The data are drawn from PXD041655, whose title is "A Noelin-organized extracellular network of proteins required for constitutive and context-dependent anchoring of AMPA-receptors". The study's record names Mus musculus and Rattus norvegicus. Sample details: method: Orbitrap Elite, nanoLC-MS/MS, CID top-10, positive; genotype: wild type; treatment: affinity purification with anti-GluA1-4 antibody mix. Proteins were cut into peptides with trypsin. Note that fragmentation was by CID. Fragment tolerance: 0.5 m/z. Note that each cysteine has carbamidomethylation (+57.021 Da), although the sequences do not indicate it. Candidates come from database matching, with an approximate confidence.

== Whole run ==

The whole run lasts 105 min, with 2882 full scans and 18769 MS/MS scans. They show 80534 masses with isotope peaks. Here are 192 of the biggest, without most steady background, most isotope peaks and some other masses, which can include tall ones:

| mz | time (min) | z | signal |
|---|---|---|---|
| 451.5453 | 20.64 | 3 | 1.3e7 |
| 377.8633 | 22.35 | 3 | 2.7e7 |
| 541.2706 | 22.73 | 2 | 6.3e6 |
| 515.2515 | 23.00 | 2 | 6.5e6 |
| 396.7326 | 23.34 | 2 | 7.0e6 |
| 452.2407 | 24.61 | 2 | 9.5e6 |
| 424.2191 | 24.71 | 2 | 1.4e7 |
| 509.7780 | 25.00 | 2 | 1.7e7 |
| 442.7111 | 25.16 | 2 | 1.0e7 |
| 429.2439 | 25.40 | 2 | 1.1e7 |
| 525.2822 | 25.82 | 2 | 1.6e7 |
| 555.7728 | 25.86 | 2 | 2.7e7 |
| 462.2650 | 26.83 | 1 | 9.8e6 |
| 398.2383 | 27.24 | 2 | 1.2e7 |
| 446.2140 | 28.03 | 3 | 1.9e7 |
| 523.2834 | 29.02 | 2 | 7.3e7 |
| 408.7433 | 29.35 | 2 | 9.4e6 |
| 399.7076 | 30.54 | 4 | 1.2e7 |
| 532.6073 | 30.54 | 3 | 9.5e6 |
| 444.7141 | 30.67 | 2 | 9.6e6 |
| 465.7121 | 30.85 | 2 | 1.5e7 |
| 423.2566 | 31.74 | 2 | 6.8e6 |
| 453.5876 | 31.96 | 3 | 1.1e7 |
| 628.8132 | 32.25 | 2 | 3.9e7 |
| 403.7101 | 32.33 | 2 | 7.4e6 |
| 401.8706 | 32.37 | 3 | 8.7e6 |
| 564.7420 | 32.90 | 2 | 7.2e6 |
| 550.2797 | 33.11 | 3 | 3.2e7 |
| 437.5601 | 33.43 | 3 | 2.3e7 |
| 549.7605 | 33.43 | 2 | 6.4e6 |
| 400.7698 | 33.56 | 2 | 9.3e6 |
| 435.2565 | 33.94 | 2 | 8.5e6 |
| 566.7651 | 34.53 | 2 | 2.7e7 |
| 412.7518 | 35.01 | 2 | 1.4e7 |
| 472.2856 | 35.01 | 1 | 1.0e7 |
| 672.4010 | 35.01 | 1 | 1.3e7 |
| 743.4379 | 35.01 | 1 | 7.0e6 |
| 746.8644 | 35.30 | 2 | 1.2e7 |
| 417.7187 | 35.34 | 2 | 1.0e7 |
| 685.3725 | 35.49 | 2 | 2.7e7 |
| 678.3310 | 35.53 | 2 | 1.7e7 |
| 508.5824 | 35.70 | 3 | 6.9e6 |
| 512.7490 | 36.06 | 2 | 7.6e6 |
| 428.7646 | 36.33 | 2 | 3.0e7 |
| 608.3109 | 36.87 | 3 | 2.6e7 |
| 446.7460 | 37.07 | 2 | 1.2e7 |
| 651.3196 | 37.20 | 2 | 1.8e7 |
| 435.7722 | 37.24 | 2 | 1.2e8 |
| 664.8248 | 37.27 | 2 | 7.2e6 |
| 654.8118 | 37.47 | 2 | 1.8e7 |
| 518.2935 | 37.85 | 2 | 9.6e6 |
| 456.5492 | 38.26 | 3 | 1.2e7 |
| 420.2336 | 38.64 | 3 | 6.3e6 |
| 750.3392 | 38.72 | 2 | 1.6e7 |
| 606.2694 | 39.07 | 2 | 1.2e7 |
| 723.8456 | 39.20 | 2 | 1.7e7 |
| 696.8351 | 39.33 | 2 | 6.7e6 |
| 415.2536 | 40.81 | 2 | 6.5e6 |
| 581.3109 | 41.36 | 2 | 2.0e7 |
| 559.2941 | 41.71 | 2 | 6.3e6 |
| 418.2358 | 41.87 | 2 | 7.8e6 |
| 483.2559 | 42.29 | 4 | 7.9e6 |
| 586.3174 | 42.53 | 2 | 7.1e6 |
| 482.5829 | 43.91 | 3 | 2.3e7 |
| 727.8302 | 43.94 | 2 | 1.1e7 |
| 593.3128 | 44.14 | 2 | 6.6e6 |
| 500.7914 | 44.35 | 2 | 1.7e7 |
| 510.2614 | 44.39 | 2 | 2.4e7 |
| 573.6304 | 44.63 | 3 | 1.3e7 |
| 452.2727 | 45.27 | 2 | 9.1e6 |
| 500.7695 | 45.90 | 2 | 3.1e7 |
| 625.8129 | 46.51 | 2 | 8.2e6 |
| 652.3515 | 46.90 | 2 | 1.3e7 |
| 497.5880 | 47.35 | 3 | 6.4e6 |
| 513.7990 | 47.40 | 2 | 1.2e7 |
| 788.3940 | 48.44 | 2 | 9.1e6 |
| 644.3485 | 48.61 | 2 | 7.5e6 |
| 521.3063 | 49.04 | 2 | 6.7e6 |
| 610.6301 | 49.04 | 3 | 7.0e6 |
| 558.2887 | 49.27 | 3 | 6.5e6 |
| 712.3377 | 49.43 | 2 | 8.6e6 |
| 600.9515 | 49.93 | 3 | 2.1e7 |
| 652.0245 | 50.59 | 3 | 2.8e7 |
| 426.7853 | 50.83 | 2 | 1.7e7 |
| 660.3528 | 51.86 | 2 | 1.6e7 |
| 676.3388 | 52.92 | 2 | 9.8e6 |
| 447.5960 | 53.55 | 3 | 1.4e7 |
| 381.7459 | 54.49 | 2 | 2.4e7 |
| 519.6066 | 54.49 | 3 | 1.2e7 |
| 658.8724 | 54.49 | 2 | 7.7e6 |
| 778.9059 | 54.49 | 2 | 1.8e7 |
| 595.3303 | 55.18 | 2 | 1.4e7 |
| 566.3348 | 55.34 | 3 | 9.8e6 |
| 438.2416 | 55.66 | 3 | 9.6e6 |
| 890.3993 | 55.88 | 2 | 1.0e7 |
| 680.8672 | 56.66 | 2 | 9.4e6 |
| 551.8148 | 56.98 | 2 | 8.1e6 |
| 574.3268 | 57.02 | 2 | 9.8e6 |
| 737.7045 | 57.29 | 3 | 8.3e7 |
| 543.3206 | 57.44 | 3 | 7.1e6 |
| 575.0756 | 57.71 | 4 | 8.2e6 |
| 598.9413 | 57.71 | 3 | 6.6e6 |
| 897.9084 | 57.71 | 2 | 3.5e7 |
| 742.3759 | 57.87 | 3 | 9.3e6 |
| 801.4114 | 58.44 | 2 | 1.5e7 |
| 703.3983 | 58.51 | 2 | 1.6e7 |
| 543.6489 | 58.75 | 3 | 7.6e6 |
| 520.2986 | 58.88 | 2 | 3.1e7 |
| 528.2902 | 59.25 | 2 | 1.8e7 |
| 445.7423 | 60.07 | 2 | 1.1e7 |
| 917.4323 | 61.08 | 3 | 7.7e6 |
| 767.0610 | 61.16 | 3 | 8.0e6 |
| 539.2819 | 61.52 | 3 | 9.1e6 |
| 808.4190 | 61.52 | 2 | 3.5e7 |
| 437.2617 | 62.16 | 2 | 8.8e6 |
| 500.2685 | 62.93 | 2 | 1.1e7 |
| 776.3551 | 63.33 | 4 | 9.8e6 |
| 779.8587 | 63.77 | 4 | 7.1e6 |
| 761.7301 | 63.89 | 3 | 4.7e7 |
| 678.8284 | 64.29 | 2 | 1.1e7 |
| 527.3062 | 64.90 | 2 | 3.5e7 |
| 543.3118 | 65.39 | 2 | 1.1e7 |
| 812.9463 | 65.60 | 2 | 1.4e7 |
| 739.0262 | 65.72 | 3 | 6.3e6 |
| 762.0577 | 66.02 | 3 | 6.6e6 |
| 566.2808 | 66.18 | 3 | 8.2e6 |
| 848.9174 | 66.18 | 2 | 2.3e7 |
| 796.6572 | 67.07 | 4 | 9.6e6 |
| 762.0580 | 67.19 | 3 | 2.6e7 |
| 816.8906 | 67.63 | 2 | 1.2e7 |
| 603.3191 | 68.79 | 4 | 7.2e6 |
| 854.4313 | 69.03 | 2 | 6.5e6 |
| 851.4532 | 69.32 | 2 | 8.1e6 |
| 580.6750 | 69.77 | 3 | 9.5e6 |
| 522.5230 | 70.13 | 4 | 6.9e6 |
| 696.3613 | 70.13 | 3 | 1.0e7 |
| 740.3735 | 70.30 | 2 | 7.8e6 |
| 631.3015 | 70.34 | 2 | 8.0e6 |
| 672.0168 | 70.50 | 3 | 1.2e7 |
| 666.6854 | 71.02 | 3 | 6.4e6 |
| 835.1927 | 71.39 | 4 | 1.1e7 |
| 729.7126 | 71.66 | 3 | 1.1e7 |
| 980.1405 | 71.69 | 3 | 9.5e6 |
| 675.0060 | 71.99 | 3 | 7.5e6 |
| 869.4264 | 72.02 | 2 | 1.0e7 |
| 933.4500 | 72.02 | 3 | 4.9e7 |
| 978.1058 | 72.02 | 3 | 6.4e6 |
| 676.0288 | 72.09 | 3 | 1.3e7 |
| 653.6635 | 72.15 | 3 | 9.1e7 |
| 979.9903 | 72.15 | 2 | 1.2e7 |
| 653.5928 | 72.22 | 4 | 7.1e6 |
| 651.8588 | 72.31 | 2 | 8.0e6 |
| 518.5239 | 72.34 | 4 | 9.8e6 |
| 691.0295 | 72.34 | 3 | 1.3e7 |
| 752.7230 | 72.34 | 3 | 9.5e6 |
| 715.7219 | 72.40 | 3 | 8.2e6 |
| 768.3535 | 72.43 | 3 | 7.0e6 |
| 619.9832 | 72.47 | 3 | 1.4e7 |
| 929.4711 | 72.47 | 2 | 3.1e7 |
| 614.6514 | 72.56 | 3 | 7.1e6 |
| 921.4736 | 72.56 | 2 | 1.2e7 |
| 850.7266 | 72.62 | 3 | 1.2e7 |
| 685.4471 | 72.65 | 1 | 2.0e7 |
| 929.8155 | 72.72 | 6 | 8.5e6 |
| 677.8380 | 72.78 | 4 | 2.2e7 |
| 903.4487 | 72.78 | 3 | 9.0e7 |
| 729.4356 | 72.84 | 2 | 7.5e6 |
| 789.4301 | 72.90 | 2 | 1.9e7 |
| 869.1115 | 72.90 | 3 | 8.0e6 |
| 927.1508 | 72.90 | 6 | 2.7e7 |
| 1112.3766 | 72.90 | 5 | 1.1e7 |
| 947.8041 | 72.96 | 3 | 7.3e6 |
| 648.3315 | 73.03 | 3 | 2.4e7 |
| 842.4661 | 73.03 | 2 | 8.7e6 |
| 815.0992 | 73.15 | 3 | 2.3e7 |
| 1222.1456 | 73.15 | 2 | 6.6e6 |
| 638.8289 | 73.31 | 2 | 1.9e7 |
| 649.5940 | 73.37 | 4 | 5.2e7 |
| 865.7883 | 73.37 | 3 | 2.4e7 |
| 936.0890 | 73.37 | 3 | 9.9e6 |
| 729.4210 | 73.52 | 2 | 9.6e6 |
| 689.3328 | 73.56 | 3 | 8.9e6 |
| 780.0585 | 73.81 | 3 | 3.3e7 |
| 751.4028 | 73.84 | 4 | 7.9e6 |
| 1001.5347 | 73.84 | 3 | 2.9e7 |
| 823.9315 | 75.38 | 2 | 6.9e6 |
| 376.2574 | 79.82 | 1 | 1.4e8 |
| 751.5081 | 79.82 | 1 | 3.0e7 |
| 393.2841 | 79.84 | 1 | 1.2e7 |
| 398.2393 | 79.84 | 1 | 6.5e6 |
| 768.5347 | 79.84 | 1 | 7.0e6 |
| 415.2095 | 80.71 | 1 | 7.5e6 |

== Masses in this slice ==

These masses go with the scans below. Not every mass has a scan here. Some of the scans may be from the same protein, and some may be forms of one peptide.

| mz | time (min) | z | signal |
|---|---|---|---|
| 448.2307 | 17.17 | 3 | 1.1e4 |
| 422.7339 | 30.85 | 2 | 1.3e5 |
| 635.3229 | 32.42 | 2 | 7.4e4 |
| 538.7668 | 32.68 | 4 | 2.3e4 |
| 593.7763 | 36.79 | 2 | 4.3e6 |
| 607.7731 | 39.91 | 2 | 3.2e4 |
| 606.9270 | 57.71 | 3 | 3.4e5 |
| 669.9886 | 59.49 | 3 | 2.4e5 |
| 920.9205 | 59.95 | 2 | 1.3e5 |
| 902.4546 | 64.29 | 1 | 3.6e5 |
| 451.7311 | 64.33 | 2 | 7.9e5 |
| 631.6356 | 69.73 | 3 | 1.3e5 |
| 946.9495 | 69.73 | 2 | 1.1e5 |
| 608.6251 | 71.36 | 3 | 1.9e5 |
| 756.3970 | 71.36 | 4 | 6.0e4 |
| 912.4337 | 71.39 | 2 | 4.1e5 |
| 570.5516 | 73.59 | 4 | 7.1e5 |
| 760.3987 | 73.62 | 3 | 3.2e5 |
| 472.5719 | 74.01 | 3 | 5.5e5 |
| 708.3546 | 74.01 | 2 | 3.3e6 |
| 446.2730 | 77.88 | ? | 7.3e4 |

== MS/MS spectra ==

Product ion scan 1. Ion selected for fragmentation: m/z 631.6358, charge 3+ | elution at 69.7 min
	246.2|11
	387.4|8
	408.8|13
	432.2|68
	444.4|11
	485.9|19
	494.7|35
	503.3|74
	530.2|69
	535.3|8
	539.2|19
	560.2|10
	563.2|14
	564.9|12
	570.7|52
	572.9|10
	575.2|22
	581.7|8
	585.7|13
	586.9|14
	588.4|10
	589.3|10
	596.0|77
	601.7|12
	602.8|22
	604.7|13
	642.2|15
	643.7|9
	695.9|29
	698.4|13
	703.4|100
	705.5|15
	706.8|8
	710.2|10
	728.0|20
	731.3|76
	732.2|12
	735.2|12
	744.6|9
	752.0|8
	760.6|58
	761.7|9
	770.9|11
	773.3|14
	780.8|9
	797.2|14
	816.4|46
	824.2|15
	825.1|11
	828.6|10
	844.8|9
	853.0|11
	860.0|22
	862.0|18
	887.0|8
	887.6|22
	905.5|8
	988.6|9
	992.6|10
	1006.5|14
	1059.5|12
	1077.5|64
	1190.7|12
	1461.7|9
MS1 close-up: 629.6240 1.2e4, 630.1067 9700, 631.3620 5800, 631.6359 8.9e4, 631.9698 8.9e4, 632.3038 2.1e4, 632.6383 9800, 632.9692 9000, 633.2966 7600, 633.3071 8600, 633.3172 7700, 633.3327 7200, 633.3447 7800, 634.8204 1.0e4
Rank 1: AVCMLS[Formyl]NTTAIAEAWAR
ID confidence: 65%
Also possible: AVCMLSNT[Formyl]TAIAEAWAR (20%); something else (15%)
From: Tubulin alpha-1A chain (Tuba1a, P68369) (or a close relative)
Annotated peaks under the best match:
	246.2|11 "y2"
	387.4|8 "?"
	408.8|13 "y7²⁺"
	432.2|68 "y3"
	444.4|11 "y8²⁺ or b8-H2O²⁺"
	485.9|19 "y9-H2O²⁺"
	494.7|35 "y9²⁺ or b9-H2O²⁺"
	503.3|74 "y4"
	530.2|69 "b10-H2O²⁺"
	535.3|8 "?"
	539.2|19 "b10²⁺"
	560.2|10 "?"
	563.2|14 "?"
	564.9|12 "?"
	570.7|52 "?"
	572.9|10 "?"
	575.2|22 "b5"
	581.7|8 "?"
	585.7|13 "?"
	586.9|14 "b11-H2O²⁺"
	588.4|10 "?"
	589.3|10 "?"
	596.0|77 "b11²⁺"
	601.7|12 "?"
	602.8|22 "y11²⁺"
	604.7|13 "?"
	642.2|15 "?"
	643.7|9 "?"
	695.9|29 "b13²⁺"
	698.4|13 "?"
	703.4|100 "y6"
	705.5|15 "?"
	706.8|8 "?"
	710.2|10 "?"
	728.0|20 "?"
	731.3|76 "b14²⁺"
	732.2|12 "?"
	735.2|12 "?"
	744.6|9 "?"
	752.0|8 "?"
	760.6|58 "?"
	761.7|9 "?"
	770.9|11 "?"
	773.3|14 "?"
	780.8|9 "?"
	797.2|14 "?"
	816.4|46 "y7"
	824.2|15 "?"
	825.1|11 "?"
	828.6|10 "?"
	844.8|9 "?"
	853.0|11 "y15-H2O²⁺"
	860.0|22 "b16²⁺"
	862.0|18 "y15²⁺"
	887.0|8 "?"
	887.6|22 "?"
	905.5|8 "b8"
	988.6|9 "y9"
	992.6|10 "?"
	1006.5|14 "b9"
	1059.5|12 "?"
	1077.5|64 "b10"
	1190.7|12 "b11"
	1461.7|9 "b14"

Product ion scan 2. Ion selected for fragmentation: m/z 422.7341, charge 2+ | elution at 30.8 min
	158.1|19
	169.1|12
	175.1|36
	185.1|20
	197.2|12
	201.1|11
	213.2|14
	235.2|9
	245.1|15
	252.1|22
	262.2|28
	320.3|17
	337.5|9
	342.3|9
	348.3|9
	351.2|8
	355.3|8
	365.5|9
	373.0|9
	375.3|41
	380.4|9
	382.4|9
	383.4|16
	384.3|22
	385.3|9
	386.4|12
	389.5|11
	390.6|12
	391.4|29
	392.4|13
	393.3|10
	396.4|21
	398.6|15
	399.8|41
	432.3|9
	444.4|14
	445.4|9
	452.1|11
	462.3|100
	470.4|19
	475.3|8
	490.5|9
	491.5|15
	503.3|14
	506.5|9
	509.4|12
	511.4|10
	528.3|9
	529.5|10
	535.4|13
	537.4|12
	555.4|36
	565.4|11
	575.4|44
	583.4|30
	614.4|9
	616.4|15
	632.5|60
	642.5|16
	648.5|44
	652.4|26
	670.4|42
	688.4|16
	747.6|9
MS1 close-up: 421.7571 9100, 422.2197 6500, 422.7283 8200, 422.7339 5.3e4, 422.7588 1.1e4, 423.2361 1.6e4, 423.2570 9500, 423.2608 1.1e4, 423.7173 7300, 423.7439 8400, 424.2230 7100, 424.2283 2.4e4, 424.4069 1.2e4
Rank 1: [Formyl]-RPTSLSR
ID confidence: 80%
Also possible: RPT[Formyl]SLSR (5%); something else (15%)
From: DnaJ homolog subfamily B member 2 (Dnajb2, Q9QYI5) (or a close relative)
Annotated peaks under the best match:
	158.1|19 "?"
	169.1|12 "?"
	175.1|36 "y1"
	185.1|20 "b1"
	197.2|12 "?"
	201.1|11 "?"
	213.2|14 "?"
	235.2|9 "?"
	245.1|15 "?"
	252.1|22 "?"
	262.2|28 "y2"
	320.3|17 "?"
	337.5|9 "?"
	342.3|9 "?"
	348.3|9 "?"
	351.2|8 "?"
	355.3|8 "a3"
	365.5|9 "?"
	373.0|9 "?"
	375.3|41 "y3"
	380.4|9 "?"
	382.4|9 "?"
	383.4|16 "?"
	384.3|22 "?"
	385.3|9 "?"
	386.4|12 "?"
	389.5|11 "?"
	390.6|12 "?"
	391.4|29 "?"
	392.4|13 "?"
	393.3|10 "?"
	396.4|21 "?"
	398.6|15 "?"
	399.8|41 "?"
	432.3|9 "?"
	444.4|14 "?"
	445.4|9 "?"
	452.1|11 "?"
	462.3|100 "y4"
	470.4|19 "b4"
	475.3|8 "?"
	490.5|9 "?"
	491.5|15 "?"
	503.3|14 "?"
	506.5|9 "?"
	509.4|12 "?"
	511.4|10 "?"
	528.3|9 "?"
	529.5|10 "?"
	535.4|13 "?"
	537.4|12 "?"
	555.4|36 "?"
	565.4|11 "b5-H2O"
	575.4|44 "?"
	583.4|30 "b5"
	614.4|9 "?"
	616.4|15 "?"
	632.5|60 "?"
	642.5|16 "?"
	648.5|44 "?"
	652.4|26 "b6-H2O"
	670.4|42 "b6"
	688.4|16 "?"
	747.6|9 "?"

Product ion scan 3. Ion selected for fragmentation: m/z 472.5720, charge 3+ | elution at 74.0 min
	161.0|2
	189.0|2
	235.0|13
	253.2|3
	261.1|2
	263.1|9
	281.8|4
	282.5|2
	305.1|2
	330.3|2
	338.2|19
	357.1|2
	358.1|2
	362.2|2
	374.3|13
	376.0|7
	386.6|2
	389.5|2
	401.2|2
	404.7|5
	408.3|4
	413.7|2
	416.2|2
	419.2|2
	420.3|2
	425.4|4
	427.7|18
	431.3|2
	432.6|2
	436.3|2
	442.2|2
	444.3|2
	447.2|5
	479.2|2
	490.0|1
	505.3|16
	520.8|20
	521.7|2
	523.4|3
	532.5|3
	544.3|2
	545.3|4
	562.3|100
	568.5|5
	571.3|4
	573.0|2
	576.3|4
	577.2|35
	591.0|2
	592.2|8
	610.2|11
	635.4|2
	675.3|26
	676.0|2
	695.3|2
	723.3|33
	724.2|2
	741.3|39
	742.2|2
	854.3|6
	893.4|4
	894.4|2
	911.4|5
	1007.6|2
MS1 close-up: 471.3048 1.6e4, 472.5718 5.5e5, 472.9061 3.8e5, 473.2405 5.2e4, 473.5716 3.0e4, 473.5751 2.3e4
Rank 1: DFIFSMLGMVQK
ID confidence: 99%
From: Nucleotidyltransferase MB21D2 (Mb21d2, D3Z742)
Annotated peaks:
	161.0|2 "?"
	189.0|2 "?"
	235.0|13 "a2"
	253.2|3 "y4²⁺"
	261.1|2 "?"
	263.1|9 "b2"
	281.8|4 "y5²⁺"
	282.5|2 "?"
	305.1|2 "?"
	330.3|2 "?"
	338.2|19 "y6²⁺"
	357.1|2 "?"
	358.1|2 "?"
	362.2|2 "b6-H2O²⁺"
	374.3|13 "y3"
	376.0|7 "b3"
	386.6|2 "?"
	389.5|2 "?"
	401.2|2 "?"
	404.7|5 "?"
	408.3|4 "?"
	413.7|2 "?"
	416.2|2 "?"
	419.2|2 "?"
	420.3|2 "?"
	425.4|4 "?"
	427.7|18 "b7²⁺"
	431.3|2 "?"
	432.6|2 "?"
	436.3|2 "?"
	442.2|2 "?"
	444.3|2 "?"
	447.2|5 "?"
	479.2|2 "?"
	490.0|1 "?"
	505.3|16 "y4"
	520.8|20 "y9²⁺"
	521.7|2 "?"
	523.4|3 "b4"
	532.5|3 "?"
	544.3|2 "?"
	545.3|4 "?"
	562.3|100 "y5"
	568.5|5 "?"
	571.3|4 "b10²⁺"
	573.0|2 "?"
	576.3|4 "?"
	577.2|35 "y10²⁺"
	591.0|2 "?"
	592.2|8 "b5-H2O"
	610.2|11 "b5"
	635.4|2 "?"
	675.3|26 "y6"
	676.0|2 "?"
	695.3|2 "?"
	723.3|33 "b6-H2O"
	724.2|2 "b6-H2O+i"
	741.3|39 "b6"
	742.2|2 "b6+i"
	854.3|6 "b7"
	893.4|4 "?"
	894.4|2 "?"
	911.4|5 "b8"
	1007.6|2 "?"

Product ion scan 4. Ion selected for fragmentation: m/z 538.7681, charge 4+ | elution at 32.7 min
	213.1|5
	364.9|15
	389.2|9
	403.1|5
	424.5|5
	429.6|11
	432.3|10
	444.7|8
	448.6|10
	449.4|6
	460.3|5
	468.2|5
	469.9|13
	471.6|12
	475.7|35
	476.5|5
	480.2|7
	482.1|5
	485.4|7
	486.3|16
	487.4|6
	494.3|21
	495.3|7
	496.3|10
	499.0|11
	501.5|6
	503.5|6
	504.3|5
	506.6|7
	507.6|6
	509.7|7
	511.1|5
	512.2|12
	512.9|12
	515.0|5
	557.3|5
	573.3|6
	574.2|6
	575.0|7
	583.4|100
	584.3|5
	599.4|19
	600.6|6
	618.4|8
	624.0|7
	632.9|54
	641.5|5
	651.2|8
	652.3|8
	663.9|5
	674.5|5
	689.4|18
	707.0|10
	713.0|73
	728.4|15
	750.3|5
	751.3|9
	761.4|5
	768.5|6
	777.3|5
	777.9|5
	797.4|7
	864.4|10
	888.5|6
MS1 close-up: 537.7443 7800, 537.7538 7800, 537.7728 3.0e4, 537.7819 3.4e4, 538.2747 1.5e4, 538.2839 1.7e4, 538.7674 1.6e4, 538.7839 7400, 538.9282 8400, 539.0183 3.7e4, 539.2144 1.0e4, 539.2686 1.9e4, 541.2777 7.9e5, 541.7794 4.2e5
Rank 1: RVTELECVSSQANAVHSHK
ID confidence: 90%
From: Homer protein homolog 1 (Homer1, Q9Z2Y3)
Annotated peaks:
	213.1|5 "?"
	364.9|15 "b6²⁺"
	389.2|9 "?"
	403.1|5 "?"
	424.5|5 "?"
	429.6|11 "?"
	432.3|10 "y8²⁺"
	444.7|8 "b7²⁺"
	448.6|10 "?"
	449.4|6 "?"
	460.3|5 "?"
	468.2|5 "?"
	469.9|13 "?"
	471.6|12 "?"
	475.7|35 "y13³⁺"
	476.5|5 "?"
	480.2|7 "?"
	482.1|5 "?"
	485.4|7 "?"
	486.3|16 "b4"
	487.4|6 "b4+i"
	494.3|21 "b8²⁺"
	495.3|7 "?"
	496.3|10 "y9²⁺"
	499.0|11 "?"
	501.5|6 "?"
	503.5|6 "?"
	504.3|5 "?"
	506.6|7 "?"
	507.6|6 "?"
	509.7|7 "?"
	511.1|5 "?"
	512.2|12 "?"
	512.9|12 "?"
	515.0|5 "?"
	557.3|5 "?"
	573.3|6 "?"
	574.2|6 "?"
	575.0|7 "?"
	583.4|100 "y11²⁺"
	584.3|5 "?"
	599.4|19 "b5"
	600.6|6 "?"
	618.4|8 "?"
	624.0|7 "?"
	632.9|54 "y12²⁺"
	641.5|5 "?"
	651.2|8 "?"
	652.3|8 "?"
	663.9|5 "?"
	674.5|5 "?"
	689.4|18 "?"
	707.0|10 "?"
	713.0|73 "y13²⁺"
	728.4|15 "b6"
	750.3|5 "?"
	751.3|9 "?"
	761.4|5 "?"
	768.5|6 "?"
	777.3|5 "?"
	777.9|5 "?"
	797.4|7 "?"
	864.4|10 "?"
	888.5|6 "b7"

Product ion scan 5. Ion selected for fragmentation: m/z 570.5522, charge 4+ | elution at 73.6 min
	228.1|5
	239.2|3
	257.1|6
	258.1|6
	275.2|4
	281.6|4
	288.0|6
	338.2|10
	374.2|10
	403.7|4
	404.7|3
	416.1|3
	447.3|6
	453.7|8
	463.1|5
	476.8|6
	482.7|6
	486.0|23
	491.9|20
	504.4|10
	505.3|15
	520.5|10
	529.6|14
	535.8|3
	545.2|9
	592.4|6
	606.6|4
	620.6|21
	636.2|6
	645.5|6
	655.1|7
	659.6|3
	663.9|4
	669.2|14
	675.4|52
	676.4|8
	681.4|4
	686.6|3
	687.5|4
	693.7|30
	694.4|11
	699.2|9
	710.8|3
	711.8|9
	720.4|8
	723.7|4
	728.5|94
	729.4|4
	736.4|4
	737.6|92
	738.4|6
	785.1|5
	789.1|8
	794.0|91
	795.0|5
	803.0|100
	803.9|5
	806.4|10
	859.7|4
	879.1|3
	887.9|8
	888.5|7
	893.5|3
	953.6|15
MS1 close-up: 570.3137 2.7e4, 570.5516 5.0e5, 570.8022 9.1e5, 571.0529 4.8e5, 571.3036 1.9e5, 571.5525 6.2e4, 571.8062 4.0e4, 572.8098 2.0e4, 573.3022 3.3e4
Against scan 3, the neutral mass is about 863.49 Da heavier. Recurring here: that scan's y3, y4, y6 and y6²⁺.
Rank 1: ALEIHTAKDFIFSMLGMVQK
ID confidence: 99%
From: Nucleotidyltransferase MB21D2 (Mb21d2, D3Z742)
Annotated peaks:
	228.1|5 "?"
	239.2|3 "?"
	257.1|6 "y2-H2O"
	258.1|6 "y2-NH3"
	275.2|4 "y2"
	281.6|4 "?"
	288.0|6 "?"
	338.2|10 "y6²⁺"
	374.2|10 "y3"
	403.7|4 "?"
	404.7|3 "?"
	416.1|3 "?"
	447.3|6 "?"
	453.7|8 "?"
	463.1|5 "?"
	476.8|6 "?"
	482.7|6 "?"
	486.0|23 "?"
	491.9|20 "b13³⁺"
	504.4|10 "?"
	505.3|15 "y4"
	520.5|10 "?"
	529.6|14 "?"
	535.8|3 "?"
	545.2|9 "y5-NH3"
	592.4|6 "?"
	606.6|4 "?"
	620.6|21 "b11²⁺"
	636.2|6 "?"
	645.5|6 "?"
	655.1|7 "?"
	659.6|3 "?"
	663.9|4 "?"
	669.2|14 "b18³⁺"
	675.4|52 "y6"
	676.4|8 "y6+i"
	681.4|4 "?"
	686.6|3 "?"
	687.5|4 "?"
	693.7|30 "b12²⁺"
	694.4|11 "?"
	699.2|9 "y18³⁺ or y12-H2O²⁺"
	710.8|3 "?"
	711.8|9 "b19³⁺"
	720.4|8 "?"
	723.7|4 "?"
	728.5|94 "b13-H2O²⁺"
	729.4|4 "?"
	736.4|4 "b7"
	737.6|92 "b13²⁺"
	738.4|6 "?"
	785.1|5 "?"
	789.1|8 "?"
	794.0|91 "b14-H2O²⁺"
	795.0|5 "?"
	803.0|100 "b14²⁺"
	803.9|5 "?"
	806.4|10 "y7"
	859.7|4 "?"
	879.1|3 "?"
	887.9|8 "b16²⁺"
	888.5|7 "?"
	893.5|3 "y8"
	953.6|15 "b17²⁺"

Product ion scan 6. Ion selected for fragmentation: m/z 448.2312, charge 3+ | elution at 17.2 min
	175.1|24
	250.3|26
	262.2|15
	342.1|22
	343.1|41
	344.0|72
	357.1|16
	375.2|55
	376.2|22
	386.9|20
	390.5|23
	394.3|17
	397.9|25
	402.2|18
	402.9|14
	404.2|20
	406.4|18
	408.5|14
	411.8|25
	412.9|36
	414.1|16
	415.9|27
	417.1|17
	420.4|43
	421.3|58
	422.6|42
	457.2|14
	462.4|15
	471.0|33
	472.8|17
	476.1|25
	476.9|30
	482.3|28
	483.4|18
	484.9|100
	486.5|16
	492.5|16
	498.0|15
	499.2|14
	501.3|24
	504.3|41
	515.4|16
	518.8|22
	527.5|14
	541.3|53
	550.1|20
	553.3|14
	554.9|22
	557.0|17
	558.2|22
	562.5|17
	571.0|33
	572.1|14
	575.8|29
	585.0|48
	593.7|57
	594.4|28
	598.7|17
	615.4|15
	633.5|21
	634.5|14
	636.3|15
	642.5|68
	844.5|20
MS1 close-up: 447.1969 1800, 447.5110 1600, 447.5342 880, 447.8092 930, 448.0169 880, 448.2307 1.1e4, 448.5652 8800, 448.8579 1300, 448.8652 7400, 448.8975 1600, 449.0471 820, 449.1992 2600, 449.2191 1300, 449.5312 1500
Rank 1: RGERPGGEELSR
ID confidence: 99%
From: rRNA methyltransferase 1, mitochondrial (Mrm1, Q99J25)
Annotated peaks:
	175.1|24 "y1"
	250.3|26 "b4²⁺"
	262.2|15 "y2"
	342.1|22 "?"
	343.1|41 "b3"
	344.0|72 "?"
	357.1|16 "?"
	375.2|55 "y3"
	376.2|22 "?"
	386.9|20 "?"
	390.5|23 "?"
	394.3|17 "?"
	397.9|25 "?"
	402.2|18 "?"
	402.9|14 "?"
	404.2|20 "?"
	406.4|18 "?"
	408.5|14 "?"
	411.8|25 "?"
	412.9|36 "?"
	414.1|16 "?"
	415.9|27 "?"
	417.1|17 "?"
	420.4|43 "b8²⁺"
	421.3|58 "?"
	422.6|42 "?"
	457.2|14 "?"
	462.4|15 "?"
	471.0|33 "?"
	472.8|17 "?"
	476.1|25 "?"
	476.9|30 "?"
	482.3|28 "b4-NH3"
	483.4|18 "?"
	484.9|100 "b9²⁺"
	486.5|16 "?"
	492.5|16 "?"
	498.0|15 "?"
	499.2|14 "?"
	501.3|24 "?"
	504.3|41 "y4"
	515.4|16 "?"
	518.8|22 "?"
	527.5|14 "?"
	541.3|53 "b10²⁺"
	550.1|20 "?"
	553.3|14 "?"
	554.9|22 "?"
	557.0|17 "?"
	558.2|22 "?"
	562.5|17 "?"
	571.0|33 "?"
	572.1|14 "?"
	575.8|29 "?"
	585.0|48 "b11²⁺"
	593.7|57 "y11²⁺"
	594.4|28 "?"
	598.7|17 "?"
	615.4|15 "?"
	633.5|21 "y5"
	634.5|14 "?"
	636.3|15 "?"
	642.5|68 "?"
	844.5|20 "y8"

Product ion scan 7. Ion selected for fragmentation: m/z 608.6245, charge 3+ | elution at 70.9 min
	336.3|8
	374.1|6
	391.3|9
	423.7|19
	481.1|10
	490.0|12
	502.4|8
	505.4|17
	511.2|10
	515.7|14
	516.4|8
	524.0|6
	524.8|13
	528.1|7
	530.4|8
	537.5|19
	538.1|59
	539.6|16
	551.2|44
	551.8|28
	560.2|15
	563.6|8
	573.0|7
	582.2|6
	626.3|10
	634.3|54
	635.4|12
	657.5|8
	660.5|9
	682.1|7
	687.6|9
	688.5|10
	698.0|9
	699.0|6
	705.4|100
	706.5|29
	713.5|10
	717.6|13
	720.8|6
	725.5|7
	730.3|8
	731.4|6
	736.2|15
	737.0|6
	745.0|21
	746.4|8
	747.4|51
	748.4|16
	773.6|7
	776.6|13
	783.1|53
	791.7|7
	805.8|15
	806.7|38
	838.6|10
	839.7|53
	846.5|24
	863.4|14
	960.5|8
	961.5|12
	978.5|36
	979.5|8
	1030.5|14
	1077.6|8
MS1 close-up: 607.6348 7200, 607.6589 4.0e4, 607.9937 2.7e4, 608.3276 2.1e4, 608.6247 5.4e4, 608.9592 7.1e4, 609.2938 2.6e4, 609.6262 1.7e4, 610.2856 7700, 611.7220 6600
Rank 1: MGFPSNIVDSAAENMIK
ID confidence: 99%
From: Succinate--CoA ligase [ADP-forming] subunit beta, mitochondrial (Sucla2, Q9Z2I9)
Annotated peaks:
	336.3|8 "b3"
	374.1|6 "?"
	391.3|9 "y3"
	423.7|19 "?"
	481.1|10 "?"
	490.0|12 "y9²⁺"
	502.4|8 "?"
	505.4|17 "y4"
	511.2|10 "?"
	515.7|14 "?"
	516.4|8 "?"
	524.0|6 "?"
	524.8|13 "b10²⁺"
	528.1|7 "?"
	530.4|8 "?"
	537.5|19 "?"
	538.1|59 "?"
	539.6|16 "y10²⁺"
	551.2|44 "?"
	551.8|28 "?"
	560.2|15 "b11²⁺"
	563.6|8 "?"
	573.0|7 "?"
	582.2|6 "?"
	626.3|10 "?"
	634.3|54 "y5 or b6"
	635.4|12 "?"
	657.5|8 "?"
	660.5|9 "b13²⁺"
	682.1|7 "?"
	687.6|9 "?"
	688.5|10 "?"
	698.0|9 "?"
	699.0|6 "?"
	705.4|100 "y6"
	706.5|29 "y6+i"
	713.5|10 "?"
	717.6|13 "b14²⁺"
	720.8|6 "?"
	725.5|7 "?"
	730.3|8 "?"
	731.4|6 "?"
	736.2|15 "?"
	737.0|6 "?"
	745.0|21 "y14²⁺"
	746.4|8 "?"
	747.4|51 "b7"
	748.4|16 "b7+i"
	773.6|7 "?"
	776.6|13 "y7"
	783.1|53 "b15²⁺"
	791.7|7 "?"
	805.8|15 "?"
	806.7|38 "?"
	838.6|10 "?"
	839.7|53 "b16²⁺"
	846.5|24 "b8"
	863.4|14 "y8"
	960.5|8 "y9-H2O"
	961.5|12 "b9"
	978.5|36 "y9"
	979.5|8 "y9+i"
	1030.5|14 "b10-H2O"
	1077.6|8 "y10"

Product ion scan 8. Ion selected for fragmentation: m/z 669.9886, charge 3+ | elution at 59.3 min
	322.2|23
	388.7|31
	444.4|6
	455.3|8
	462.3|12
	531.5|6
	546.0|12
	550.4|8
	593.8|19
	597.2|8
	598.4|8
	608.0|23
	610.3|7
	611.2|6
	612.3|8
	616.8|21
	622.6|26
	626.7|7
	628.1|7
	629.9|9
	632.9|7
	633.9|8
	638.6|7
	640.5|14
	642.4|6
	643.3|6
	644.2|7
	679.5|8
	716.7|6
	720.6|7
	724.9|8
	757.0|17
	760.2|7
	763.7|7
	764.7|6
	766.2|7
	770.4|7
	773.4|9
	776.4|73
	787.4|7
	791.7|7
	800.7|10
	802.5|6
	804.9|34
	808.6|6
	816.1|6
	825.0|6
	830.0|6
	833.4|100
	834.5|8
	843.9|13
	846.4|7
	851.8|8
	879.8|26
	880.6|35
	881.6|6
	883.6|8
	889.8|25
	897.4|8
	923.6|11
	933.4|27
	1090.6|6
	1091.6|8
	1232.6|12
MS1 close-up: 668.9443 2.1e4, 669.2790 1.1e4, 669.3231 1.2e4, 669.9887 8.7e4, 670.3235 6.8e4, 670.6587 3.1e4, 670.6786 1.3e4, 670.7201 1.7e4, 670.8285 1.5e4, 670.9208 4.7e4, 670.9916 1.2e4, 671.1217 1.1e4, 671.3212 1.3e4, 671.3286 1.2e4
Rank 1: AASLGCNN[Deamidated]KPAFPELDFR
ID confidence: 55%
Also possible: AASLGCN[Deamidated]NKPAFPELDFR (40%)
From: Nucleotidyltransferase MB21D2 (Mb21d2, D3Z742)
Annotated peaks under the best match:
	322.2|23 "y2"
	388.7|31 "y6²⁺"
	444.4|6 "?"
	455.3|8 "?"
	462.3|12 "y7²⁺"
	531.5|6 "?"
	546.0|12 "?"
	550.4|8 "y4"
	593.8|19 "y15³⁺"
	597.2|8 "?"
	598.4|8 "?"
	608.0|23 "b12-H2O²⁺"
	610.3|7 "y10²⁺"
	611.2|6 "?"
	612.3|8 "?"
	616.8|21 "?"
	622.6|26 "?"
	626.7|7 "?"
	628.1|7 "?"
	629.9|9 "?"
	632.9|7 "?"
	633.9|8 "?"
	638.6|7 "?"
	640.5|14 "?"
	642.4|6 "?"
	643.3|6 "?"
	644.2|7 "?"
	679.5|8 "y5"
	716.7|6 "?"
	720.6|7 "?"
	724.9|8 "y12²⁺"
	757.0|17 "?"
	760.2|7 "?"
	763.7|7 "?"
	764.7|6 "?"
	766.2|7 "?"
	770.4|7 "?"
	773.4|9 "?"
	776.4|73 "y6"
	787.4|7 "?"
	791.7|7 "?"
	800.7|10 "?"
	802.5|6 "?"
	804.9|34 "y13²⁺"
	808.6|6 "?"
	816.1|6 "?"
	825.0|6 "?"
	830.0|6 "?"
	833.4|100 "y14²⁺"
	834.5|8 "?"
	843.9|13 "b16²⁺"
	846.4|7 "?"
	851.8|8 "?"
	879.8|26 "?"
	880.6|35 "?"
	881.6|6 "?"
	883.6|8 "?"
	889.8|25 "y15²⁺"
	897.4|8 "?"
	923.6|11 "y7"
	933.4|27 "y16²⁺"
	1090.6|6 "?"
	1091.6|8 "y9"
	1232.6|12 "b12"

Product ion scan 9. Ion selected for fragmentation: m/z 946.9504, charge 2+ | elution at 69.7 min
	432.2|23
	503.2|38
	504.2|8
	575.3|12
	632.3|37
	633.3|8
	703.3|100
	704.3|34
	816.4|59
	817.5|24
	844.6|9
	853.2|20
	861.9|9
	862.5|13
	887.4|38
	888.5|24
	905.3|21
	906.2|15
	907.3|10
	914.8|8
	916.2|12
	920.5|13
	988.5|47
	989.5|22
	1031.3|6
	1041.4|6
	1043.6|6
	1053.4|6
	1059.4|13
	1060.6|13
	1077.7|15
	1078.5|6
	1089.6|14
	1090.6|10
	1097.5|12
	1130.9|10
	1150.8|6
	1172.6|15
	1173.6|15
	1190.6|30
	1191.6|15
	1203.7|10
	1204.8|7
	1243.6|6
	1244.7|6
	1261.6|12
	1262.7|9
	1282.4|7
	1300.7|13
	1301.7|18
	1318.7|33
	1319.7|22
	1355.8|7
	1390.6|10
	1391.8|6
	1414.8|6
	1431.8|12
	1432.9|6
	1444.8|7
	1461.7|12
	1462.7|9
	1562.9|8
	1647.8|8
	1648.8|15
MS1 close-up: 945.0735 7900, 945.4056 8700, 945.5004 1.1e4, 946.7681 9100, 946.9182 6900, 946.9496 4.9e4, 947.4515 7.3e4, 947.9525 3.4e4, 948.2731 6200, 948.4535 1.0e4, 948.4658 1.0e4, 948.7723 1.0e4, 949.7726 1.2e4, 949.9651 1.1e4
Rank 1: AVCMLS[Formyl]NTTAIAEAWAR
ID confidence: 90%
From: Tubulin alpha-1A chain (Tuba1a, P68369) (or a close relative)
Annotated peaks:
	432.2|23 "y3"
	503.2|38 "y4"
	504.2|8 "y4+i"
	575.3|12 "b5"
	632.3|37 "y5"
	633.3|8 "y5+i"
	703.3|100 "y6"
	704.3|34 "y6+i"
	816.4|59 "y7"
	817.5|24 "y7+i"
	844.6|9 "?"
	853.2|20 "?"
	861.9|9 "y15²⁺"
	862.5|13 "?"
	887.4|38 "y8"
	888.5|24 "y8+i"
	905.3|21 "b8"
	906.2|15 "b8+i"
	907.3|10 "?"
	914.8|8 "?"
	916.2|12 "?"
	920.5|13 "?"
	988.5|47 "y9"
	989.5|22 "y9+i"
	1031.3|6 "?"
	1041.4|6 "?"
	1043.6|6 "?"
	1053.4|6 "?"
	1059.4|13 "b10-H2O"
	1060.6|13 "?"
	1077.7|15 "?"
	1078.5|6 "?"
	1089.6|14 "y10"
	1090.6|10 "y10+i"
	1097.5|12 "?"
	1130.9|10 "?"
	1150.8|6 "?"
	1172.6|15 "b11-H2O"
	1173.6|15 "?"
	1190.6|30 "b11"
	1191.6|15 "b11+i"
	1203.7|10 "y11"
	1204.8|7 "y11+i"
	1243.6|6 "b12-H2O"
	1244.7|6 "b12-NH3"
	1261.6|12 "b12"
	1262.7|9 "b12+i"
	1282.4|7 "?"
	1300.7|13 "y12-H2O"
	1301.7|18 "y12-NH3"
	1318.7|33 "y12"
	1319.7|22 "y12+i"
	1355.8|7 "?"
	1390.6|10 "b13"
	1391.8|6 "b13+i"
	1414.8|6 "y13-NH3"
	1431.8|12 "y13"
	1432.9|6 "y13+i"
	1444.8|7 "b14-NH3"
	1461.7|12 "b14"
	1462.7|9 "b14+i"
	1562.9|8 "y14"
	1647.8|8 "b15"
	1648.8|15 "?"

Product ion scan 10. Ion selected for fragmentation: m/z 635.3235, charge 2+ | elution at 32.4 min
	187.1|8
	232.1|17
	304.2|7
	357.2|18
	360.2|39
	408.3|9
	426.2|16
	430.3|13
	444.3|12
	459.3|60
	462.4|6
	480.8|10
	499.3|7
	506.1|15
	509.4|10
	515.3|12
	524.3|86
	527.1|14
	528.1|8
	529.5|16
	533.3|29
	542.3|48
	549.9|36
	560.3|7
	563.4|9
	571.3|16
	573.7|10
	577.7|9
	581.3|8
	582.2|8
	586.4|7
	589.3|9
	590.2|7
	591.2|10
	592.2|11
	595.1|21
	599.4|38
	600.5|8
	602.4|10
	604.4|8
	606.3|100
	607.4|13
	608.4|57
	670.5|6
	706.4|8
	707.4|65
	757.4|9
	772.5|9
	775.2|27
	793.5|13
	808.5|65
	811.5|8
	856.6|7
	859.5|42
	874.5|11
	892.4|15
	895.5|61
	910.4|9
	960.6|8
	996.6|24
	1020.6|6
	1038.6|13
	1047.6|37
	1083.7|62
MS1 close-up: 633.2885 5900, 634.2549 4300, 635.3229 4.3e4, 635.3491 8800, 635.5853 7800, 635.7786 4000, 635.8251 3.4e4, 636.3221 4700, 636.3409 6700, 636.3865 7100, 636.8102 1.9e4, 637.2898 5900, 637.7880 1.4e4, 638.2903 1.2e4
Rank 1: SVSTSTTFVQGR
ID confidence: 99%
From: DnaJ homolog subfamily B member 2 (Dnajb2, Q9QYI5)
Annotated peaks:
	187.1|8 "b2"
	232.1|17 "y2"
	304.2|7 "?"
	357.2|18 "b4-H2O"
	360.2|39 "y3"
	408.3|9 "?"
	426.2|16 "?"
	430.3|13 "?"
	444.3|12 "b5-H2O"
	459.3|60 "y4"
	462.4|6 "b5"
	480.8|10 "?"
	499.3|7 "?"
	506.1|15 "?"
	509.4|10 "?"
	515.3|12 "?"
	524.3|86 "?"
	527.1|14 "?"
	528.1|8 "?"
	529.5|16 "?"
	533.3|29 "?"
	542.3|48 "y10²⁺"
	549.9|36 "?"
	560.3|7 "?"
	563.4|9 "b6"
	571.3|16 "?"
	573.7|10 "?"
	577.7|9 "?"
	581.3|8 "?"
	582.2|8 "?"
	586.4|7 "?"
	589.3|9 "y5-NH3"
	590.2|7 "?"
	591.2|10 "?"
	592.2|11 "?"
	595.1|21 "?"
	599.4|38 "?"
	600.5|8 "?"
	602.4|10 "?"
	604.4|8 "?"
	606.3|100 "y5"
	607.4|13 "y5+i"
	608.4|57 "?"
	670.5|6 "?"
	706.4|8 "?"
	707.4|65 "y6"
	757.4|9 "?"
	772.5|9 "?"
	775.2|27 "?"
	793.5|13 "b8-H2O"
	808.5|65 "y7"
	811.5|8 "b8"
	856.6|7 "?"
	859.5|42 "?"
	874.5|11 "?"
	892.4|15 "b9-H2O"
	895.5|61 "y8"
	910.4|9 "b9"
	960.6|8 "?"
	996.6|24 "y9"
	1020.6|6 "b10-H2O"
	1038.6|13 "b10"
	1047.6|37 "?"
	1083.7|62 "y10"

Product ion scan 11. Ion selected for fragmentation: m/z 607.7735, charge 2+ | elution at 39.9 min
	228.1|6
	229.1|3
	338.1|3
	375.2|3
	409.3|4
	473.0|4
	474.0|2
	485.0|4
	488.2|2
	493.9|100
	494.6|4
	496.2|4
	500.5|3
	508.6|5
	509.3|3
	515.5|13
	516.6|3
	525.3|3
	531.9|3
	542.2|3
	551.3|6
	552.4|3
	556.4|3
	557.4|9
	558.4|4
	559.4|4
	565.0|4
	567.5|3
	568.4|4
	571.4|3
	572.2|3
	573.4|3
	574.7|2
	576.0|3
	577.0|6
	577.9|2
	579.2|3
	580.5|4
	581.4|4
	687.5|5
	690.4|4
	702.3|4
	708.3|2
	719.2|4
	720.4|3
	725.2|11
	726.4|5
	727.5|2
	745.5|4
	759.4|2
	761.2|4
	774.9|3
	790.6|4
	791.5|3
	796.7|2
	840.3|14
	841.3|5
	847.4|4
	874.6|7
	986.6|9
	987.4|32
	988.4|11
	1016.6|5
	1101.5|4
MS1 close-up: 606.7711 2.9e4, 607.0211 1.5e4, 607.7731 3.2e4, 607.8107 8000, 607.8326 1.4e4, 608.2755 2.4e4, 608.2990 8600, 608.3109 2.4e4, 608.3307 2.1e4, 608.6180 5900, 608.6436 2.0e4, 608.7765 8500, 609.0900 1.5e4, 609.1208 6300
Rank 1: INFDS[Formyl]NSAYR
ID confidence: 80%
Also possible: something else (20%)
From: Succinate--CoA ligase [ADP-forming] subunit beta, mitochondrial (Sucla2, Q9Z2I9), if the peptide is right
Annotated peaks:
	228.1|6 "b2"
	229.1|3 "?"
	338.1|3 "y2"
	375.2|3 "b3"
	409.3|4 "y3"
	473.0|4 "?"
	474.0|2 "?"
	485.0|4 "?"
	488.2|2 "?"
	493.9|100 "y8²⁺"
	494.6|4 "?"
	496.2|4 "y4"
	500.5|3 "?"
	508.6|5 "?"
	509.3|3 "?"
	515.5|13 "?"
	516.6|3 "?"
	525.3|3 "?"
	531.9|3 "?"
	542.2|3 "?"
	551.3|6 "?"
	552.4|3 "?"
	556.4|3 "?"
	557.4|9 "?"
	558.4|4 "?"
	559.4|4 "?"
	565.0|4 "?"
	567.5|3 "?"
	568.4|4 "?"
	571.4|3 "?"
	572.2|3 "?"
	573.4|3 "?"
	574.7|2 "?"
	576.0|3 "?"
	577.0|6 "?"
	577.9|2 "?"
	579.2|3 "?"
	580.5|4 "?"
	581.4|4 "?"
	687.5|5 "?"
	690.4|4 "?"
	702.3|4 "?"
	708.3|2 "y6-NH3"
	719.2|4 "b6"
	720.4|3 "?"
	725.2|11 "y6"
	726.4|5 "?"
	727.5|2 "?"
	745.5|4 "?"
	759.4|2 "?"
	761.2|4 "?"
	774.9|3 "?"
	790.6|4 "?"
	791.5|3 "?"
	796.7|2 "?"
	840.3|14 "y7"
	841.3|5 "y7+i"
	847.4|4 "?"
	874.6|7 "?"
	986.6|9 "?"
	987.4|32 "y8"
	988.4|11 "y8+i"
	1016.6|5 "?"
	1101.5|4 "y9"

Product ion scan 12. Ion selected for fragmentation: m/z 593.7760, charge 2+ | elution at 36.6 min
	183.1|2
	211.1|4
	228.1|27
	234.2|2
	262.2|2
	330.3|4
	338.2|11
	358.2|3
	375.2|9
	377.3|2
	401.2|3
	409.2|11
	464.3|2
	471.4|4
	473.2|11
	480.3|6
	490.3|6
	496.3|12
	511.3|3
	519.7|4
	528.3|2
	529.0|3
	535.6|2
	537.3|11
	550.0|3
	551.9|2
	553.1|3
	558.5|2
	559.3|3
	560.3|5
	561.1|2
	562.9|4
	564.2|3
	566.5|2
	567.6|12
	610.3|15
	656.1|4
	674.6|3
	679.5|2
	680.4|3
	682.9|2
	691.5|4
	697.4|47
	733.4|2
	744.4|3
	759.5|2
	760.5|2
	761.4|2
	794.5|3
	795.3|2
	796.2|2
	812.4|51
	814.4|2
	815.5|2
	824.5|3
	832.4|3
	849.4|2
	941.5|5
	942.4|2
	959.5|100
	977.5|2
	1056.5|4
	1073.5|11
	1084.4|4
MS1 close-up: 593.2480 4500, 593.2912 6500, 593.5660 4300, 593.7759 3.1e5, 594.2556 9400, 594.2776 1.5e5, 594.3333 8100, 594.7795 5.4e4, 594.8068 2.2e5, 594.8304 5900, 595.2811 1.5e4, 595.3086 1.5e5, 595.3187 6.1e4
Rank 1: INFDSNSAYR
ID confidence: 99%
From: Succinate--CoA ligase [ADP-forming] subunit beta, mitochondrial (Sucla2, Q9Z2I9)
Annotated peaks:
	183.1|2 "?"
	211.1|4 "b2-NH3"
	228.1|27 "b2"
	234.2|2 "?"
	262.2|2 "?"
	330.3|4 "?"
	338.2|11 "y2"
	358.2|3 "b3-NH3"
	375.2|9 "b3"
	377.3|2 "?"
	401.2|3 "?"
	409.2|11 "y3"
	464.3|2 "?"
	471.4|4 "?"
	473.2|11 "b4-NH3"
	480.3|6 "y8²⁺"
	490.3|6 "b4"
	496.3|12 "y4"
	511.3|3 "?"
	519.7|4 "?"
	528.3|2 "?"
	529.0|3 "?"
	535.6|2 "?"
	537.3|11 "y9²⁺"
	550.0|3 "?"
	551.9|2 "?"
	553.1|3 "?"
	558.5|2 "?"
	559.3|3 "b5-H2O"
	560.3|5 "b5-NH3"
	561.1|2 "?"
	562.9|4 "?"
	564.2|3 "?"
	566.5|2 "?"
	567.6|12 "?"
	610.3|15 "y5"
	656.1|4 "?"
	674.6|3 "?"
	679.5|2 "?"
	680.4|3 "y6-NH3"
	682.9|2 "?"
	691.5|4 "b6"
	697.4|47 "y6"
	733.4|2 "?"
	744.4|3 "?"
	759.5|2 "?"
	760.5|2 "?"
	761.4|2 "b7-NH3"
	794.5|3 "?"
	795.3|2 "?"
	796.2|2 "?"
	812.4|51 "y7"
	814.4|2 "?"
	815.5|2 "?"
	824.5|3 "?"
	832.4|3 "b8-NH3"
	849.4|2 "b8"
	941.5|5 "y8-H2O"
	942.4|2 "?"
	959.5|100 "y8"
	977.5|2 "?"
	1056.5|4 "y9-NH3"
	1073.5|11 "y9"
	1084.4|4 "?"

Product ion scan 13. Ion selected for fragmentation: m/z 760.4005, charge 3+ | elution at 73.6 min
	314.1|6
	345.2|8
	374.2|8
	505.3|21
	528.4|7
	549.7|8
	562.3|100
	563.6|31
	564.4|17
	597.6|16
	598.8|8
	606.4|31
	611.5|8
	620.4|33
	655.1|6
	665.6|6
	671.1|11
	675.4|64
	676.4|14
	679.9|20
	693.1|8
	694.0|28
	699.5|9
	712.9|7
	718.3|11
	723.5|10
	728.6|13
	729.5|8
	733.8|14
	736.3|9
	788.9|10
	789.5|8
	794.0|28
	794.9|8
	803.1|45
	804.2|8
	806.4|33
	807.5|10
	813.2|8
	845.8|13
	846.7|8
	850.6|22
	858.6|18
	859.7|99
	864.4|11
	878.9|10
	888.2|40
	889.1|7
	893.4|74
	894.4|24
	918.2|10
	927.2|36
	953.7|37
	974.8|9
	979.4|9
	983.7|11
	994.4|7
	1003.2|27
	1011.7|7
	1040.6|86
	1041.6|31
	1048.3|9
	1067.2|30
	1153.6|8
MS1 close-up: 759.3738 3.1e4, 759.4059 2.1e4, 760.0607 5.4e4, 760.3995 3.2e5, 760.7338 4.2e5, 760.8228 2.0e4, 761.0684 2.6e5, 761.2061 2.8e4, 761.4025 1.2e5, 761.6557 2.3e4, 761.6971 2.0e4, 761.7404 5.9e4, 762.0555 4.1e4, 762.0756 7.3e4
The same neutral mass as scan 5, in a different charge state and at about the same time. The peaks in common include that scan's b14²⁺, b16²⁺, b17²⁺, y3, y4, y6, y7 and y8.
Rank 1: ALEIHTAKDFIFSMLGMVQK
ID confidence: 99%
From: Nucleotidyltransferase MB21D2 (Mb21d2, D3Z742)
Annotated peaks:
	314.1|6 "b3"
	345.2|8 "?"
	374.2|8 "y3"
	505.3|21 "y4"
	528.4|7 "?"
	549.7|8 "?"
	562.3|100 "y5"
	563.6|31 "b10²⁺"
	564.4|17 "?"
	597.6|16 "?"
	598.8|8 "?"
	606.4|31 "?"
	611.5|8 "b11-H2O²⁺"
	620.4|33 "b11²⁺"
	655.1|6 "?"
	665.6|6 "b6"
	671.1|11 "?"
	675.4|64 "y6"
	676.4|14 "y6+i"
	679.9|20 "?"
	693.1|8 "?"
	694.0|28 "b12²⁺"
	699.5|9 "?"
	712.9|7 "?"
	718.3|11 "?"
	723.5|10 "?"
	728.6|13 "b13-H2O²⁺"
	729.5|8 "?"
	733.8|14 "?"
	736.3|9 "?"
	788.9|10 "?"
	789.5|8 "?"
	794.0|28 "b14-H2O²⁺"
	794.9|8 "?"
	803.1|45 "b14²⁺"
	804.2|8 "?"
	806.4|33 "y7"
	807.5|10 "y7+i"
	813.2|8 "?"
	845.8|13 "?"
	846.7|8 "?"
	850.6|22 "b15-H2O²⁺"
	858.6|18 "y15²⁺"
	859.7|99 "b15²⁺"
	864.4|11 "b8"
	878.9|10 "?"
	888.2|40 "b16²⁺"
	889.1|7 "?"
	893.4|74 "y8"
	894.4|24 "y8+i"
	918.2|10 "?"
	927.2|36 "y16²⁺"
	953.7|37 "b17²⁺"
	974.8|9 "?"
	979.4|9 "b9"
	983.7|11 "y17²⁺"
	994.4|7 "?"
	1003.2|27 "b18²⁺"
	1011.7|7 "?"
	1040.6|86 "y9"
	1041.6|31 "y9+i"
	1048.3|9 "y18²⁺"
	1067.2|30 "b19²⁺"
	1153.6|8 "y10"

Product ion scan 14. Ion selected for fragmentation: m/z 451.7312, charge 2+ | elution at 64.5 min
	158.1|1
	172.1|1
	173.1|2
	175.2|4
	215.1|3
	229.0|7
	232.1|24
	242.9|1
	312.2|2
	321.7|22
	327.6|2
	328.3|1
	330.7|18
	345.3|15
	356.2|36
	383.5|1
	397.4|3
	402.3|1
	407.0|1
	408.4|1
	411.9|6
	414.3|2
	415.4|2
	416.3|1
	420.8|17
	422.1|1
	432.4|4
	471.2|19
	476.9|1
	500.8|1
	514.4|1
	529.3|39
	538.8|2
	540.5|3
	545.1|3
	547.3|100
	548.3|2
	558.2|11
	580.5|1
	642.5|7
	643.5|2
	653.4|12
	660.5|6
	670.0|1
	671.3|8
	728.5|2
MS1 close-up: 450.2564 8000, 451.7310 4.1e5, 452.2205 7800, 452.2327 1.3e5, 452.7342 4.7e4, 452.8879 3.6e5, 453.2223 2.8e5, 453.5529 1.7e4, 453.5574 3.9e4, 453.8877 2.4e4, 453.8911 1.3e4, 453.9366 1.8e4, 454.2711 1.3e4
Rank 1: [Formyl]-TLEEGLGR
ID confidence: 85%
Also possible: T[Formyl]LEEGLGR (5%)
From: Patatin-like phospholipase domain-containing protein 6 (Pnpla6, Q3TRM4)
Annotated peaks under the best match:
	158.1|1 "?"
	172.1|1 "?"
	173.1|2 "?"
	175.2|4 "y1"
	215.1|3 "?"
	229.0|7 "?"
	232.1|24 "y2"
	242.9|1 "?"
	312.2|2 "?"
	321.7|22 "y6-H2O²⁺"
	327.6|2 "?"
	328.3|1 "?"
	330.7|18 "y6²⁺"
	345.3|15 "y3"
	356.2|36 "?"
	383.5|1 "?"
	397.4|3 "?"
	402.3|1 "?"
	407.0|1 "?"
	408.4|1 "?"
	411.9|6 "?"
	414.3|2 "?"
	415.4|2 "?"
	416.3|1 "?"
	420.8|17 "?"
	422.1|1 "?"
	432.4|4 "?"
	471.2|19 "?"
	476.9|1 "?"
	500.8|1 "?"
	514.4|1 "?"
	529.3|39 "?"
	538.8|2 "?"
	540.5|3 "?"
	545.1|3 "?"
	547.3|100 "?"
	548.3|2 "?"
	558.2|11 "b5"
	580.5|1 "?"
	642.5|7 "y6-H2O"
	643.5|2 "y6-H2O+i"
	653.4|12 "b6-H2O"
	660.5|6 "y6"
	670.0|1 "?"
	671.3|8 "b6"
	728.5|2 "b7"

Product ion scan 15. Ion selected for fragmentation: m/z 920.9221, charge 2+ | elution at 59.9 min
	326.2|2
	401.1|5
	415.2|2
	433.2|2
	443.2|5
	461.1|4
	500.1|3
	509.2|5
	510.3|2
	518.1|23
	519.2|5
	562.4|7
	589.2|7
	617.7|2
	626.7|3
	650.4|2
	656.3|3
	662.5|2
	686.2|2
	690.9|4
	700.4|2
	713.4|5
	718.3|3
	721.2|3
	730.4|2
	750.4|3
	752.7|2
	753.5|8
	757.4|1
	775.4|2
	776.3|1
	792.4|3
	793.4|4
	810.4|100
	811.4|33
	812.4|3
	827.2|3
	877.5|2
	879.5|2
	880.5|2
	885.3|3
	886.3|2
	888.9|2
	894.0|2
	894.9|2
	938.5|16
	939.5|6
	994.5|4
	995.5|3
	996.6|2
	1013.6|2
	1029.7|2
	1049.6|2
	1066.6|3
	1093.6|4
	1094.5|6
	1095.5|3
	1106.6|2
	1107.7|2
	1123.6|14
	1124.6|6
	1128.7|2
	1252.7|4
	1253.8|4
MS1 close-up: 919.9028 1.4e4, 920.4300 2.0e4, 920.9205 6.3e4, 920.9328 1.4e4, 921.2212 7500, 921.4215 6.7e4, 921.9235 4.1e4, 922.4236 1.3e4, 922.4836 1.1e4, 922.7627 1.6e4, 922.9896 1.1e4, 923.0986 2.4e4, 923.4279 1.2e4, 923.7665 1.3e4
Rank 1: MGFPSN[Deamidated]IVDSAAENM[Oxidation]IK
ID confidence: 75%
Also possible: something else (25%)
From: Succinate--CoA ligase [ADP-forming] subunit beta, mitochondrial (Sucla2, Q9Z2I9), if the peptide is right
Annotated peaks:
	326.2|2 "?"
	401.1|5 "?"
	415.2|2 "?"
	433.2|2 "b4"
	443.2|5 "?"
	461.1|4 "?"
	500.1|3 "?"
	509.2|5 "?"
	510.3|2 "?"
	518.1|23 "?"
	519.2|5 "?"
	562.4|7 "?"
	589.2|7 "?"
	617.7|2 "?"
	626.7|3 "?"
	650.4|2 "?"
	656.3|3 "?"
	662.5|2 "?"
	686.2|2 "?"
	690.9|4 "?"
	700.4|2 "?"
	713.4|5 "?"
	718.3|3 "?"
	721.2|3 "y6"
	730.4|2 "b7-H2O"
	750.4|3 "?"
	752.7|2 "?"
	753.5|8 "y14²⁺"
	757.4|1 "?"
	775.4|2 "?"
	776.3|1 "?"
	792.4|3 "y7"
	793.4|4 "?"
	810.4|100 "?"
	811.4|33 "?"
	812.4|3 "?"
	827.2|3 "?"
	877.5|2 "?"
	879.5|2 "y8"
	880.5|2 "?"
	885.3|3 "?"
	886.3|2 "?"
	888.9|2 "?"
	894.0|2 "?"
	894.9|2 "?"
	938.5|16 "?"
	939.5|6 "?"
	994.5|4 "y9"
	995.5|3 "?"
	996.6|2 "?"
	1013.6|2 "?"
	1029.7|2 "?"
	1049.6|2 "?"
	1066.6|3 "?"
	1093.6|4 "y10"
	1094.5|6 "?"
	1095.5|3 "?"
	1106.6|2 "?"
	1107.7|2 "?"
	1123.6|14 "?"
	1124.6|6 "?"
	1128.7|2 "?"
	1252.7|4 "?"
	1253.8|4 "?"

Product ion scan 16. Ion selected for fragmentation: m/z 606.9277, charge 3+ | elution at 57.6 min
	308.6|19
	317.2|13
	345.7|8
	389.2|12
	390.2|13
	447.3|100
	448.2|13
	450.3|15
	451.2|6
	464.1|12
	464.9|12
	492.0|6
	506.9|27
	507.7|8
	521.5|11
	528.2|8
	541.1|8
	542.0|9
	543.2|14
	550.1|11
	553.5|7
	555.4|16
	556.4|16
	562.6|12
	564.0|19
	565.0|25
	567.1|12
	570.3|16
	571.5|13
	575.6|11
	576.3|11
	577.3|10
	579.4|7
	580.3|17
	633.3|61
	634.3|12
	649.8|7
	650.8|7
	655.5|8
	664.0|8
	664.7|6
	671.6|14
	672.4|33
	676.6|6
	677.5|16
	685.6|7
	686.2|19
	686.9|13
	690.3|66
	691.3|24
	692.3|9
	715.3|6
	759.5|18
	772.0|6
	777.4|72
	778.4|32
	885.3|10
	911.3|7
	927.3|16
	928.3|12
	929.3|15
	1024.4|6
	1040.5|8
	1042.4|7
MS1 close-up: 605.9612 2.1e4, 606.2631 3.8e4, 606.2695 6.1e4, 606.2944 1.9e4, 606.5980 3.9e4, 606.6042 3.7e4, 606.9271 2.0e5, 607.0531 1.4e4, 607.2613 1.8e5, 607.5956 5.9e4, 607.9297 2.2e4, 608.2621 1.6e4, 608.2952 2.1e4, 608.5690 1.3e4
Rank 1: none found

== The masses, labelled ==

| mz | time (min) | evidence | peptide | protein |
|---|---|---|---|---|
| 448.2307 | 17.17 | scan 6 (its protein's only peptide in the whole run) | RGERPGGEELSR | Mrm1 (rests on one peptide) |
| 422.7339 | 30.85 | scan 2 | [Formyl]-RPTSLSR (site uncertain) | Dnajb2 (or a close relative) |
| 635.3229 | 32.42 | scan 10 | SVSTSTTFVQGR | Dnajb2 |
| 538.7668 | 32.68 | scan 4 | RVTELECVSSQANAVHSHK | Homer1 |
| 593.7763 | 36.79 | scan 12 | INFDSNSAYR | Sucla2 |
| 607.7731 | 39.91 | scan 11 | INFDS[Formyl]NSAYR (uncertain) | Sucla2, if the peptide is right |
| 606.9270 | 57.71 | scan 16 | unknown | - |
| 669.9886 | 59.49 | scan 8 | AASLGCNN[Deamidated]KPAFPELDFR (site uncertain) | Mb21d2 |
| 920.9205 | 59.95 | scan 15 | MGFPSN[Deamidated]IVDSAAENM[Oxidation]IK (uncertain) | Sucla2, if the peptide is right |
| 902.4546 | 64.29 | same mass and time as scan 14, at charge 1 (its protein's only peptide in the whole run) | [Formyl]-TLEEGLGR (site uncertain) | Pnpla6 (rests on one peptide) |
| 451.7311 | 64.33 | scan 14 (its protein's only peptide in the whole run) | [Formyl]-TLEEGLGR (site uncertain) | Pnpla6 (rests on one peptide) |
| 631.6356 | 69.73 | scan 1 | AVCMLS[Formyl]NTTAIAEAWAR (site uncertain) | Tuba1a (or a close relative) |
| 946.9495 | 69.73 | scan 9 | AVCMLS[Formyl]NTTAIAEAWAR | Tuba1a (or a close relative) |
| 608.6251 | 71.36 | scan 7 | MGFPSNIVDSAAENMIK | Sucla2 |
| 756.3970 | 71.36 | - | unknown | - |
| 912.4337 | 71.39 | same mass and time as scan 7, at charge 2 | MGFPSNIVDSAAENMIK | Sucla2 |
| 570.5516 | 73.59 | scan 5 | ALEIHTAKDFIFSMLGMVQK | Mb21d2 |
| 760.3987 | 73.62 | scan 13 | ALEIHTAKDFIFSMLGMVQK | Mb21d2 |
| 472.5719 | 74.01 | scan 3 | DFIFSMLGMVQK | Mb21d2 |
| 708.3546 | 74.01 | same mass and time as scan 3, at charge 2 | DFIFSMLGMVQK | Mb21d2 |
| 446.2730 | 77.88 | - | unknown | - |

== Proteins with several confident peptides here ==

- Scans 2 and 10: 2 peptides of DnaJ homolog subfamily B member 2 (Dnajb2, Q9QYI5). These scans cover residues 166-177 and 237-243 of its 324 residues. 1 of the peptides could also come from a close relative.
- Scans 3, 5, 8 and 13: 3 peptides of Nucleotidyltransferase MB21D2 (Mb21d2, D3Z742). These scans cover residues 11-28 and 56-75 of its 491 residues.
- Scans 7 and 12: 2 peptides of Succinate--CoA ligase [ADP-forming] subunit beta, mitochondrial (Sucla2, Q9Z2I9). These scans cover residues 226-242 and 275-284 of its 463 residues. Scans 11 and 15 may belong here too.